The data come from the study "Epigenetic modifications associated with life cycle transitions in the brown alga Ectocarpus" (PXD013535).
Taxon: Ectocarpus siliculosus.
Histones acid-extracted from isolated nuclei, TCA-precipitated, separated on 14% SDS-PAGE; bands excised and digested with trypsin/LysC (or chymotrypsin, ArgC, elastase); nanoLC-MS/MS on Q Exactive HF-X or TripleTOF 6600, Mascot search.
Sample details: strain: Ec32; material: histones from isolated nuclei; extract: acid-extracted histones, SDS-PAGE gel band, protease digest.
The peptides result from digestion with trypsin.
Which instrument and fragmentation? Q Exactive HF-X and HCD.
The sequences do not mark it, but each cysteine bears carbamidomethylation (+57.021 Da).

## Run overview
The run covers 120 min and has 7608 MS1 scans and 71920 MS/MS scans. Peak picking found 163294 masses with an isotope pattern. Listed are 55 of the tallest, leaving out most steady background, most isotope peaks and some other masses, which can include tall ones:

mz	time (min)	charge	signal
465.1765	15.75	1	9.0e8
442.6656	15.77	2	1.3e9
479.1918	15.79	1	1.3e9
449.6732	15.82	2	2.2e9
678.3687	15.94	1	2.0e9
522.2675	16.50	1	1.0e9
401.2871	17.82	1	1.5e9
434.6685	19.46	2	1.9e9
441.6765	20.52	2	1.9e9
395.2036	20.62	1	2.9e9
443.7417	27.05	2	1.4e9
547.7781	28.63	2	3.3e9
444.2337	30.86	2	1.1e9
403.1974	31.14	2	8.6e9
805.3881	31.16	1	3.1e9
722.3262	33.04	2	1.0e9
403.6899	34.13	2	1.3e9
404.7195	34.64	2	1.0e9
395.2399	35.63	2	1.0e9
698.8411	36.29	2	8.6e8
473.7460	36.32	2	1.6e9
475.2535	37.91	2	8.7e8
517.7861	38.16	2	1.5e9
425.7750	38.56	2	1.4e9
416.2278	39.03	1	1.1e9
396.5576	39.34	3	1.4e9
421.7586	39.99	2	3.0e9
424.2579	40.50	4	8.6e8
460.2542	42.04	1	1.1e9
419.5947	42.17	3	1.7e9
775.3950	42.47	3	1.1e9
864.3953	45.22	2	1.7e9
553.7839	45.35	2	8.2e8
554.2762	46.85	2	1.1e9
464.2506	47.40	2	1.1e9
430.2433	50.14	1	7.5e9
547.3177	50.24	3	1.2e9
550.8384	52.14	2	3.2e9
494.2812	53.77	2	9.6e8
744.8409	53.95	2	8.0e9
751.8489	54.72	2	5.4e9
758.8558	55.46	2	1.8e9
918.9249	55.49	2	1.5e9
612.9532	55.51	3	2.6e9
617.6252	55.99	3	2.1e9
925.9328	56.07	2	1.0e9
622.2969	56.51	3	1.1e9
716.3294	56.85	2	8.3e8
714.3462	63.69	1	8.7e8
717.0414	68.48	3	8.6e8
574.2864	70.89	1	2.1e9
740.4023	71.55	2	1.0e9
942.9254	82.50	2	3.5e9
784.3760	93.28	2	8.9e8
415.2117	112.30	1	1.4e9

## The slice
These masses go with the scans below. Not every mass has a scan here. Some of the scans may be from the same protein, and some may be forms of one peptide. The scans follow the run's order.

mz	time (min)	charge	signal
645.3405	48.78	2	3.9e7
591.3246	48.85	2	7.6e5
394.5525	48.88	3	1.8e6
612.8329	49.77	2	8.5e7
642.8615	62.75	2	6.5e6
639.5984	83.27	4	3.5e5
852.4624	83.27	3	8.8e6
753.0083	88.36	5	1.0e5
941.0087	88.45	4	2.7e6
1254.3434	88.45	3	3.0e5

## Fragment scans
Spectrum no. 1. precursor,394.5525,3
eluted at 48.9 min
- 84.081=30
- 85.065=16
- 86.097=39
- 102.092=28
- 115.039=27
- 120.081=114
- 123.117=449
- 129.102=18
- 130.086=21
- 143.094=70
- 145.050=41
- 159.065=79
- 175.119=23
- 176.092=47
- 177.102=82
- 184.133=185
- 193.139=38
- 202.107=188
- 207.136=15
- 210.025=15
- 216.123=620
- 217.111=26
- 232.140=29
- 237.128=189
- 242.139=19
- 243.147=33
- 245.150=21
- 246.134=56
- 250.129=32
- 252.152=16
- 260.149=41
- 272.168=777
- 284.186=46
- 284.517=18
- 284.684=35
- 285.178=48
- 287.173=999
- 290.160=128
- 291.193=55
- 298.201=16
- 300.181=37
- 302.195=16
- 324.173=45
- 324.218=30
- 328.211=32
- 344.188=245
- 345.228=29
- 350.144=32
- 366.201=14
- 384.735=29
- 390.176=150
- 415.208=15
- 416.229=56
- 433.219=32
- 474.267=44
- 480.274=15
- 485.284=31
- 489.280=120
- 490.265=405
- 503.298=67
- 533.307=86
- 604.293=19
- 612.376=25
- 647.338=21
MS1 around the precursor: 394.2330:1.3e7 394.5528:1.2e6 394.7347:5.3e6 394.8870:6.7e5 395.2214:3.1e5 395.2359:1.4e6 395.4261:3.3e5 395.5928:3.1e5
Identified fragments: Imm-L/I = 86.10, Imm-F = 120.08, y1 = 175.12, a2 = 177.10, y2 = 232.14, y5(2+) = 287.17, y3 = 345.23, y4 = 474.27, y8-18(2+) = 480.27, y8(2+) = 489.28
ID: GFTRFVEIGR (0.99)
Source protein: Large ribosomal subunit protein eL14 domain-containing protein (Esi_0118_0023, D7FI71)

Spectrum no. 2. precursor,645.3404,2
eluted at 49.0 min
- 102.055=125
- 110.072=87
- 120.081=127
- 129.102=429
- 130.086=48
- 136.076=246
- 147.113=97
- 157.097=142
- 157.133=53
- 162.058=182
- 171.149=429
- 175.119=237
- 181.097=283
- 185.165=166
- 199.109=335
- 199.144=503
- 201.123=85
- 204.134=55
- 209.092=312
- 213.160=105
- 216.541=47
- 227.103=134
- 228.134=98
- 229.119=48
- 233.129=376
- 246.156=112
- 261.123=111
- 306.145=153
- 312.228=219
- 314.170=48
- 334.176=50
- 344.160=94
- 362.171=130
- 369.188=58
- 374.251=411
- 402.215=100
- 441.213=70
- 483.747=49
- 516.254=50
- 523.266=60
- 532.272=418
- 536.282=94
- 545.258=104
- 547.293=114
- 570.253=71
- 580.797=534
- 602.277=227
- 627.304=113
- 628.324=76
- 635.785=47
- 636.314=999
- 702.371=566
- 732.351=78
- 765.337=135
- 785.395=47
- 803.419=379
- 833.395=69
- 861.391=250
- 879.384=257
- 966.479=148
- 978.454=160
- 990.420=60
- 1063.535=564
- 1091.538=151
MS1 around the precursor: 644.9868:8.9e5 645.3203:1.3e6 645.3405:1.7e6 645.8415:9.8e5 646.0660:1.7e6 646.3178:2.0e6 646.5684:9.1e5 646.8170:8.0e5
Identified fragments: Imm-E = 102.06, y1-18 = 129.10, y1-17 = 130.09, Imm-Y = 136.08, y1 = 147.11, a2 = 171.15, b2 = 199.14, y2 = 204.13, b3 = 312.23, y5 = 545.26, y6 = 602.28, y7 = 765.34, y8 = 879.38, y9 = 978.45, y10 = 1091.54
ID: VVLVNYGPDEGK (0.99)
Source protein: Large ribosomal subunit protein eL14 domain-containing protein (Esi_0118_0023, D7FI71)

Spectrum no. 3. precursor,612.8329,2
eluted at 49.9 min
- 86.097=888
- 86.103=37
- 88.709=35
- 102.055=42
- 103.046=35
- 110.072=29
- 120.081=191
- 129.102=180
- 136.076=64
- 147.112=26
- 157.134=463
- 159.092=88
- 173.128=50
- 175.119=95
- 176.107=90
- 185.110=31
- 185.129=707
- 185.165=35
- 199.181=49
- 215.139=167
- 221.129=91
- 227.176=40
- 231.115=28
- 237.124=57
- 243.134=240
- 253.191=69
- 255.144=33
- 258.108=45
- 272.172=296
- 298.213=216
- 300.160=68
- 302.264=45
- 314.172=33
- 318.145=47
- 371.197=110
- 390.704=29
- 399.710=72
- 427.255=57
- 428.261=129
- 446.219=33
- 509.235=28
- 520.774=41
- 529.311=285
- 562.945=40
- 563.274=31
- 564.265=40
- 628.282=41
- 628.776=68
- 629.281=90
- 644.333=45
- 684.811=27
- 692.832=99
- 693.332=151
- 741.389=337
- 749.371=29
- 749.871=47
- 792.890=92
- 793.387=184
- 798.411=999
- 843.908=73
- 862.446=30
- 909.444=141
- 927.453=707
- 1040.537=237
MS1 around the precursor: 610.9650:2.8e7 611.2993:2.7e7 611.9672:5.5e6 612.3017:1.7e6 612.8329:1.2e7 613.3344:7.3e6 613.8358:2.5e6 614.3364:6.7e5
Identified fragments: Imm-L/I = 86.10, Imm-E = 102.06, a2 = 157.13, y1 = 175.12, b2 = 185.13, int(LI-28) = 199.18, int(IE-28) = 215.14, int(LI) = 227.18, int(IE) = 243.13, y2-17 = 255.14, y2 = 272.17, b3 = 298.21, y7(2+) = 371.20, y8-18(2+) = 390.70, y8(2+) = 399.71, b4 = 427.26, y4 = 428.26, y10(2+) = 520.77, y5 = 529.31, y6 = 644.33, y7 = 741.39, y8 = 798.41, y9-18 = 909.44, y9 = 927.45, y10 = 1040.54
ID: ALIEGPDTGVPR (0.99)
Source protein: Large ribosomal subunit protein eL14 domain-containing protein (Esi_0118_0023, D7FI71)

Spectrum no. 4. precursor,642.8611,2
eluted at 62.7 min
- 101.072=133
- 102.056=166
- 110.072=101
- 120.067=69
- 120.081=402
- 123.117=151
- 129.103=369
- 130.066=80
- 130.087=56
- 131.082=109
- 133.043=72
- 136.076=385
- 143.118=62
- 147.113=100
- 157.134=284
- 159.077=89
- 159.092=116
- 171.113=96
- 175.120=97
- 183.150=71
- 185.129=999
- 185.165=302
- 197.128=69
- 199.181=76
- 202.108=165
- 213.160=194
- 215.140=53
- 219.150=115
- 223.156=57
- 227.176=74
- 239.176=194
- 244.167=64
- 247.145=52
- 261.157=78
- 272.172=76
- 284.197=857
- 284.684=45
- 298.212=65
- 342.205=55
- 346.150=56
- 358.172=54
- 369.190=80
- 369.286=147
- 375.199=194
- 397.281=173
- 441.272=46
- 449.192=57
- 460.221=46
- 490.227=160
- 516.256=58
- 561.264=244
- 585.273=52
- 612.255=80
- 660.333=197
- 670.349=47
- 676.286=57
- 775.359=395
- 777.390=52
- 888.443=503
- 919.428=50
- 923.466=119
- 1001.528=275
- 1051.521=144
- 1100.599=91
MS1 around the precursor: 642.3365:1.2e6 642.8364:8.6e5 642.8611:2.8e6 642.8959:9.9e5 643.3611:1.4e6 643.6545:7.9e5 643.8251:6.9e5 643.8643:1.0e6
Identified fragments: y1-18 = 129.10, y1-17 = 130.09, int(AV-28) = 143.12, y1 = 147.11, a2 = 157.13, int(AV) = 171.11, b2 = 185.13, int(VI-28) = 185.17, int(IL-28) = 199.18, int(VI) = 213.16, int(IL) = 227.18, y2 = 261.16, b3 = 284.20, int(ILD) = 342.21, y3-17 = 358.17, a4 = 369.29, y3 = 375.20, b4 = 397.28, int(VILD) = 441.27, y4 = 490.23, y5 = 561.26, y6 = 660.33, y7 = 775.36, y8 = 888.44, y9 = 1001.53, y10 = 1100.60
ID: LAVILDVADNNK (0.99)
Source protein: Large ribosomal subunit protein eL14 domain-containing protein (Esi_0118_0023, D7FI71)

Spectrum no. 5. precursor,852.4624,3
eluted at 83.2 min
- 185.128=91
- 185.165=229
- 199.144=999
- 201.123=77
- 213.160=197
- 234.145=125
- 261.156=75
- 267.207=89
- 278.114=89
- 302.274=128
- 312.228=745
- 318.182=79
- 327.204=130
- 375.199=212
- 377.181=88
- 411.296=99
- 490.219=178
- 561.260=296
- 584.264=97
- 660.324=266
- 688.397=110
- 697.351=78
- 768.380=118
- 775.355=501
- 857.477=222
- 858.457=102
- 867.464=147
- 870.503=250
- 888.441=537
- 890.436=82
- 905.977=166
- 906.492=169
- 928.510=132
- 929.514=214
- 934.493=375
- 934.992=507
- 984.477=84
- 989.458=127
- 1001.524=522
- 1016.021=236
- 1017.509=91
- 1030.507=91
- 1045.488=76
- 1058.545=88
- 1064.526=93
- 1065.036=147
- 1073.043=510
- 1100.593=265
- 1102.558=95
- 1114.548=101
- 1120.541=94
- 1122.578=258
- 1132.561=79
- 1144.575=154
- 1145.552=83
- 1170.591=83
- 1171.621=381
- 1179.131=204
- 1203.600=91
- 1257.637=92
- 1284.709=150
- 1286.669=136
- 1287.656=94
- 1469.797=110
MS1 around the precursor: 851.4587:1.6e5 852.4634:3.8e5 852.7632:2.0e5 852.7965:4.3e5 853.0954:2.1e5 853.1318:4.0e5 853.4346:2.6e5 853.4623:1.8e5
Relative to scan 4, this peptide measures about 1270.66 Da heavier. Recurring here: that scan's y3, y4, y5, y6, y7, y8, y9 and y10.
Identified fragments: int(LA) = 185.13, int(VL-28) = 185.17, b2 = 199.14, int(VL) = 213.16, y2 = 261.16, int(NY) = 278.11, b3 = 312.23, int(LVN) = 327.20, y3 = 375.20, int(VNY) = 377.18, b4 = 411.30, y4 = 490.22, y5 = 561.26, y6 = 660.32, b6 = 688.40, y7 = 775.36, y8 = 888.44, y17(2+) = 905.98, y18(2+) = 934.49, y18(2+) M+1 = 934.99, y9 = 1001.52, y19(2+) = 1016.02, y20-17(2+) = 1064.53, y20-17(2+) M+1 = 1065.04, y20(2+) = 1073.04, y10 = 1100.59, y21(2+) = 1122.58, y22-17(2+) = 1170.59, y11 = 1171.62, y22(2+) = 1179.13, y12 = 1284.71
ID: VVLVNYGPDEGKLAVILDVADNNK (0.99)
Source protein: Large ribosomal subunit protein eL14 domain-containing protein (Esi_0118_0023, D7FI71)

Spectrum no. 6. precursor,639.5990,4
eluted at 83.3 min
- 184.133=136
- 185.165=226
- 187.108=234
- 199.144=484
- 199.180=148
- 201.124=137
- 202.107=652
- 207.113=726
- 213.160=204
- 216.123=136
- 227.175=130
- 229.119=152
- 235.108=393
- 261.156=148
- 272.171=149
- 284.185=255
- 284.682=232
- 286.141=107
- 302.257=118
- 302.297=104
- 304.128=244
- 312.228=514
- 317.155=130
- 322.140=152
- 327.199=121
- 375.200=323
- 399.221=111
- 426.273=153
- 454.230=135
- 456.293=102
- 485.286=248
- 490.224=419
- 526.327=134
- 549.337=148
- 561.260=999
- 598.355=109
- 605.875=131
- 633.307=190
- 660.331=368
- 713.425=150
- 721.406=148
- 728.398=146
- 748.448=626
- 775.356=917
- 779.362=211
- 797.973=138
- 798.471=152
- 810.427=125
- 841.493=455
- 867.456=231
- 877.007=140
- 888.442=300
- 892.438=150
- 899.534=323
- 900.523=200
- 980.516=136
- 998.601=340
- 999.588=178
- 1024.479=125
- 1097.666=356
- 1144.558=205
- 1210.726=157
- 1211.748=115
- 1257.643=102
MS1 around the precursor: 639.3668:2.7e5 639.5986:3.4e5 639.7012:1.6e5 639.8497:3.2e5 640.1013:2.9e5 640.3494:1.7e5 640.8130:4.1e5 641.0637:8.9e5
Same neutral mass as scan 5, at another charge and at about the same time. Recurring here: that scan's b3, y2, y3, y4, y5, y6, y7 and y8.
Identified fragments: b2 = 199.14, y2 = 261.16, int(DVA) = 286.14, b3 = 312.23, y3 = 375.20, int(LDVA) = 399.22, int(VLVN) = 426.27, y4 = 490.22, y5 = 561.26, y6 = 660.33, b14(2+) = 728.40, y7 = 775.36, y8 = 888.44
ID: VVLVNYGPDEGKLAVILDVADNNK (0.90)
Source protein: Large ribosomal subunit protein eL14 domain-containing protein (Esi_0118_0023, D7FI71)

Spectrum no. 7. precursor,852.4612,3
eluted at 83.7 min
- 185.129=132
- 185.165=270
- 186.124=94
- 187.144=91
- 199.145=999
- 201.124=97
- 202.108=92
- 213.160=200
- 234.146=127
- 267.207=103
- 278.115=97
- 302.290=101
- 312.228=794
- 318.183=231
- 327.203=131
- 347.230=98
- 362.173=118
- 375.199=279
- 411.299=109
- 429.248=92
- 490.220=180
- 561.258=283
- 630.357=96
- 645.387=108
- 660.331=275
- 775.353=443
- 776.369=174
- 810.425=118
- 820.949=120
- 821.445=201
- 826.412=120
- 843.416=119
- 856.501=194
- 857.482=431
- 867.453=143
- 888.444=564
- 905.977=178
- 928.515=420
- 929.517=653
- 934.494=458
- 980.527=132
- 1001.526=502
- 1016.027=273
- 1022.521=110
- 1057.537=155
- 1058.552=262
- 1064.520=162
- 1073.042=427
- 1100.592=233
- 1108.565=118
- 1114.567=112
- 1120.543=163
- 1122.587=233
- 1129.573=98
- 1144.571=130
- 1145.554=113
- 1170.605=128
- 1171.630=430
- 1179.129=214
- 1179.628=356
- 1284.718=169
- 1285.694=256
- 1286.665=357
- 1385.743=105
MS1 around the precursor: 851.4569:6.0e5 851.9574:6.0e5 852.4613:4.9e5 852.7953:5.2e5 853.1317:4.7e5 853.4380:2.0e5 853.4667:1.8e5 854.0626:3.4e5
The same precursor as scan 5. The peaks in common include that scan's y11, y12, y17(2+), y18(2+), y19(2+), y20(2+), y21(2+) and y22(2+).
Identified fragments: int(LA) = 185.13, int(VL-28) = 185.17, int(GK) = 186.12, b2 = 199.15, int(VL) = 213.16, int(NY) = 278.12, b3 = 312.23, int(LVN) = 327.20, y3 = 375.20, b4 = 411.30, y4 = 490.22, y5 = 561.26, y6 = 660.33, y7 = 775.35, y8 = 888.44, y17(2+) = 905.98, y18(2+) = 934.49, y9 = 1001.53, y19(2+) = 1016.03, y20-17(2+) = 1064.52, y20(2+) = 1073.04, y10 = 1100.59, y21(2+) = 1122.59, y22-17(2+) = 1170.61, y11 = 1171.63, y22(2+) = 1179.13, y22(2+) M+1 = 1179.63, y12 = 1284.72
ID: VVLVNYGPDEGKLAVILDVADNNK (0.99)
Source protein: Large ribosomal subunit protein eL14 domain-containing protein (Esi_0118_0023, D7FI71)

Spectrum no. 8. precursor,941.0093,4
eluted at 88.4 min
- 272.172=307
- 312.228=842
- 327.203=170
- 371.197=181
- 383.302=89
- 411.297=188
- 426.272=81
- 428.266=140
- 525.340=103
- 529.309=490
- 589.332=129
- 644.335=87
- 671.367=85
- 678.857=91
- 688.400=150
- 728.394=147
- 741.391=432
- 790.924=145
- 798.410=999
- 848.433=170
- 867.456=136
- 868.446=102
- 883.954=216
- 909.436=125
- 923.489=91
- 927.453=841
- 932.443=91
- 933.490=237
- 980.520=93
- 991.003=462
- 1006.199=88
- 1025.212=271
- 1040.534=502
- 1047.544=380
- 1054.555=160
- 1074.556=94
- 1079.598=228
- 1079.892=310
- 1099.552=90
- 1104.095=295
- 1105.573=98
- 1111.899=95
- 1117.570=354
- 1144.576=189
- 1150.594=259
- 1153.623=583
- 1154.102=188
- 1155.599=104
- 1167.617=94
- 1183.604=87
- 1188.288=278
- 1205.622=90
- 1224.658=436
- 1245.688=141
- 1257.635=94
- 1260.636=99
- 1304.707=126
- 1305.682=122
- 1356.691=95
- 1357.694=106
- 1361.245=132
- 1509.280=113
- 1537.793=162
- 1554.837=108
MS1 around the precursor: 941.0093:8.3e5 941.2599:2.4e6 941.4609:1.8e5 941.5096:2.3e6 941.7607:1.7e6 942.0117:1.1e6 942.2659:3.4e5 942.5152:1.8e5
Compared with scan 5, this peptide measures about 1205.64 Da heavier. Shared peaks include scan 5's b3, b4 and b6.
Identified fragments: y2 = 272.17, b3 = 312.23, int(LVN) = 327.20, y7(2+) = 371.20, a4 = 383.30, b4 = 411.30, int(VLVN) = 426.27, y4 = 428.27, b5 = 525.34, y5 = 529.31, y6 = 644.34, b6-17 = 671.37, b6 = 688.40, b14(2+) = 728.39, y7 = 741.39, y15(2+) = 790.92, y8 = 798.41, y16(2+) = 848.43, y17(2+) = 883.95, y9-18 = 909.44, y9 = 927.45, y18(2+) = 933.49, y19(2+) = 991.00, y29(3+) = 1006.20, y30(3+) = 1025.21, y10 = 1040.53, y20(2+) = 1047.54, y21(2+) = 1104.10, y32(3+) = 1117.57, y33(3+) = 1150.59, y11 = 1153.62, y34(3+) = 1188.29, y12 = 1224.66, y24(2+) = 1245.69, b25(2+) = 1304.71, b26(2+) = 1361.25, b15 = 1554.84
ID: VVLVNYGPDEGKLAVILDVADNNKALIEGPDTGVPR (0.99)
Source protein: Large ribosomal subunit protein eL14 domain-containing protein (Esi_0118_0023, D7FI71)

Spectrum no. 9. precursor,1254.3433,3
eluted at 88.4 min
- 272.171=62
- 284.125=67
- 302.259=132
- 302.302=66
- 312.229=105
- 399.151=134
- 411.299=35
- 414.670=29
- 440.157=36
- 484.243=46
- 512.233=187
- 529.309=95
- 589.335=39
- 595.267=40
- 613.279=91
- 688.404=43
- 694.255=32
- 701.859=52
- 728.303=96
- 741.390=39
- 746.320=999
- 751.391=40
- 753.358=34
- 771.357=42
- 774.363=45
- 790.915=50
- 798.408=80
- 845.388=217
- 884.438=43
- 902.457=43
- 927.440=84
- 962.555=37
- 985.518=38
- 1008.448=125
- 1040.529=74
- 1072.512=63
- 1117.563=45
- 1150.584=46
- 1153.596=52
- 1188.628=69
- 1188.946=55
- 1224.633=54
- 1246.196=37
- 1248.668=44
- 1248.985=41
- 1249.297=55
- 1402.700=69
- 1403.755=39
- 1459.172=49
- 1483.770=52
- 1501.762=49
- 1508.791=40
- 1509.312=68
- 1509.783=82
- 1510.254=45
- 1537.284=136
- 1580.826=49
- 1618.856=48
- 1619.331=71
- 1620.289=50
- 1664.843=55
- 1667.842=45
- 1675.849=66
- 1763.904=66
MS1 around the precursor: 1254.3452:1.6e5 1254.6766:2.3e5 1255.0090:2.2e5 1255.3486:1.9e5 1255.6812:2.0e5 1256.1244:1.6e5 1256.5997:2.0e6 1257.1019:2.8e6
The same neutral mass as scan 8, at another charge and at about the same time. Recurring here: that scan's b6, y2, y5, y7, y8, y9, y10 and y15(2+).
Identified fragments: y2 = 272.17, int(EGP) = 284.13, b3 = 312.23, int(GPDE) = 399.15, b4 = 411.30, y5 = 529.31, b6 = 688.40, y7 = 741.39, y15(2+) = 790.92, y8 = 798.41, y9 = 927.44, y10 = 1040.53, precursor-17(3+) = 1248.67, y29(2+) = 1508.79, y30(2+) = 1537.28, y15 = 1580.83, y31(2+) = 1618.86, y32(2+) = 1675.85
ID: VVLVNYGPDEGKLAVILDVADNNKALIEGPDTGVPR (0.90)
Source protein: Large ribosomal subunit protein eL14 domain-containing protein (Esi_0118_0023, D7FI71)

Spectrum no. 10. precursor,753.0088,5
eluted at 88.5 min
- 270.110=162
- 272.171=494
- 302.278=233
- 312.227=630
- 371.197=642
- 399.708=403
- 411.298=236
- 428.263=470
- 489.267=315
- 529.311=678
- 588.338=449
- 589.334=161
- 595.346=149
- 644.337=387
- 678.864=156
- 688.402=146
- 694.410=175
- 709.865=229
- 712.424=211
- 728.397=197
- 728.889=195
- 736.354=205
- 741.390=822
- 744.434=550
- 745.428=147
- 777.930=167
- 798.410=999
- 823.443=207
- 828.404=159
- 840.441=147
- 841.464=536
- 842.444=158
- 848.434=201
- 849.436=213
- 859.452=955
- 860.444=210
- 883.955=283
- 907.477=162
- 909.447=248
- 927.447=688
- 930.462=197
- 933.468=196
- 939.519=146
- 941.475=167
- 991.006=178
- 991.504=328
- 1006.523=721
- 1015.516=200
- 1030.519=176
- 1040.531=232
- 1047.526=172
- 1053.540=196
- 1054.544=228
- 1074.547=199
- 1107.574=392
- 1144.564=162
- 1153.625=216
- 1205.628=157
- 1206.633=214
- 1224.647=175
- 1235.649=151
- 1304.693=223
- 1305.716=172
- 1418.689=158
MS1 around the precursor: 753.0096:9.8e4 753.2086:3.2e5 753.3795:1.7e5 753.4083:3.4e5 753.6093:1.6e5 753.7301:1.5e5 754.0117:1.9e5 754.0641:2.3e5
Same neutral mass as scan 9, at another charge and at about the same time. Recurring here: that scan's b4, b6, y2, y5, y7, y8, y9 and y10.
Identified fragments: int(GPD) = 270.11, y2 = 272.17, b3 = 312.23, y7(2+) = 371.20, y8(2+) = 399.71, b4 = 411.30, y4 = 428.26, y5 = 529.31, y6 = 644.34, b6 = 688.40, b14(2+) = 728.40, y7 = 741.39, b7 = 745.43, b15(2+) = 777.93, y8 = 798.41, y16(2+) = 848.43, y17(2+) = 883.96, y9-18 = 909.45, y9 = 927.45, b18-18(2+) = 939.52, y19(2+) = 991.01, y19(2+) M+1 = 991.50, y10 = 1040.53, y11 = 1153.63, y12-18 = 1206.63, y12 = 1224.65, b25(2+) = 1304.69
ID: VVLVNYGPDEGKLAVILDVADNNKALIEGPDTGVPR (0.99)
Source protein: Large ribosomal subunit protein eL14 domain-containing protein (Esi_0118_0023, D7FI71)

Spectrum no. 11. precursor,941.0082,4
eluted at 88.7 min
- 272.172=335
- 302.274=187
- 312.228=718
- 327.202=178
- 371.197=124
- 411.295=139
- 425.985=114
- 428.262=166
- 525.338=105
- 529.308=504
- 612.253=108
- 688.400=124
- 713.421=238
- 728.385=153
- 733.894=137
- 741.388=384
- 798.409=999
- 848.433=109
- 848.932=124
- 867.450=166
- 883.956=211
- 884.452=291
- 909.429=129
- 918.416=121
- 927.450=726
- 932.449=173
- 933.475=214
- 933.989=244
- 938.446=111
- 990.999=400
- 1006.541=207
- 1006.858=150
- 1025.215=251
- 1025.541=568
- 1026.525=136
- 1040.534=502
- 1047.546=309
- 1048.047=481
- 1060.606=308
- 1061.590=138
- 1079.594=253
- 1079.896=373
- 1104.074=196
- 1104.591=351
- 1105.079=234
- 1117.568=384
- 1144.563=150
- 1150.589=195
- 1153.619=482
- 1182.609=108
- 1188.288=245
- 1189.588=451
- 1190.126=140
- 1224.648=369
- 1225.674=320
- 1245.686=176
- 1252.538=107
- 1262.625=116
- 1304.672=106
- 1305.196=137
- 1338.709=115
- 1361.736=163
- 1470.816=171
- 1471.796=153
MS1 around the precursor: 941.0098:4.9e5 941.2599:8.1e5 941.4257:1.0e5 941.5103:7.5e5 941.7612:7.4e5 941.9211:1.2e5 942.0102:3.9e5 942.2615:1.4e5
Same neutral mass as scan 10, at another charge and at about the same time. The peaks in common include that scan's y8, y9, y10, y11, y12, y16(2+), y17(2+) and y19(2+).
Identified fragments: y2 = 272.17, b3 = 312.23, int(LVN) = 327.20, y7(2+) = 371.20, b4 = 411.30, y4 = 428.26, b5 = 525.34, y5 = 529.31, b6 = 688.40, b14(2+) = 728.39, y14(2+) = 733.89, y7 = 741.39, y8 = 798.41, y16(2+) = 848.43, y16(2+) M+1 = 848.93, y17(2+) = 883.96, y17(2+) M+1 = 884.45, y9-18 = 909.43, y9 = 927.45, y18(2+) = 933.48, y19(2+) = 991.00, y30(3+) = 1025.22, y30(3+) M+1 = 1025.54, y10 = 1040.53, y20(2+) = 1047.55, y20(2+) M+1 = 1048.05, y21(2+) = 1104.07, y32(3+) = 1117.57, y33(3+) = 1150.59, y11 = 1153.62, y34(3+) = 1188.29, y12 = 1224.65, y24(2+) = 1245.69
ID: VVLVNYGPDEGKLAVILDVADNNKALIEGPDTGVPR (0.99)
Source protein: Large ribosomal subunit protein eL14 domain-containing protein (Esi_0118_0023, D7FI71)

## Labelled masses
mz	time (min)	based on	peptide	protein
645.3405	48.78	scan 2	VVLVNYGPDEGK	Large ribosomal subunit protein eL14 domain-containing protein (D7FI71)
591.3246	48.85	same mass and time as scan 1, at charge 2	GFTRFVEIGR	Large ribosomal subunit protein eL14 domain-containing protein (D7FI71)
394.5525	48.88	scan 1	GFTRFVEIGR	Large ribosomal subunit protein eL14 domain-containing protein (D7FI71)
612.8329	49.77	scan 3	ALIEGPDTGVPR	Large ribosomal subunit protein eL14 domain-containing protein (D7FI71)
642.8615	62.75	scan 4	LAVILDVADNNK	Large ribosomal subunit protein eL14 domain-containing protein (D7FI71)
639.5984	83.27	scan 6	VVLVNYGPDEGKLAVILDVADNNK	Large ribosomal subunit protein eL14 domain-containing protein (D7FI71)
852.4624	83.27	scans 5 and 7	VVLVNYGPDEGKLAVILDVADNNK	Large ribosomal subunit protein eL14 domain-containing protein (D7FI71)
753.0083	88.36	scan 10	VVLVNYGPDEGKLAVILDVADNNKALIEGPDTGVPR	Large ribosomal subunit protein eL14 domain-containing protein (D7FI71)
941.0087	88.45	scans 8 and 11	VVLVNYGPDEGKLAVILDVADNNKALIEGPDTGVPR	Large ribosomal subunit protein eL14 domain-containing protein (D7FI71)
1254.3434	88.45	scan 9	VVLVNYGPDEGKLAVILDVADNNKALIEGPDTGVPR	Large ribosomal subunit protein eL14 domain-containing protein (D7FI71)

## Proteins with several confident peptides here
- Scans 1, 2, 3, 4, 5, 6, 7, 8, 9, 10 and 11: 6 peptides of Large ribosomal subunit protein eL14 domain-containing protein (Esi_0118_0023, D7FI71). These scans cover residues 2-47 of its 134 residues.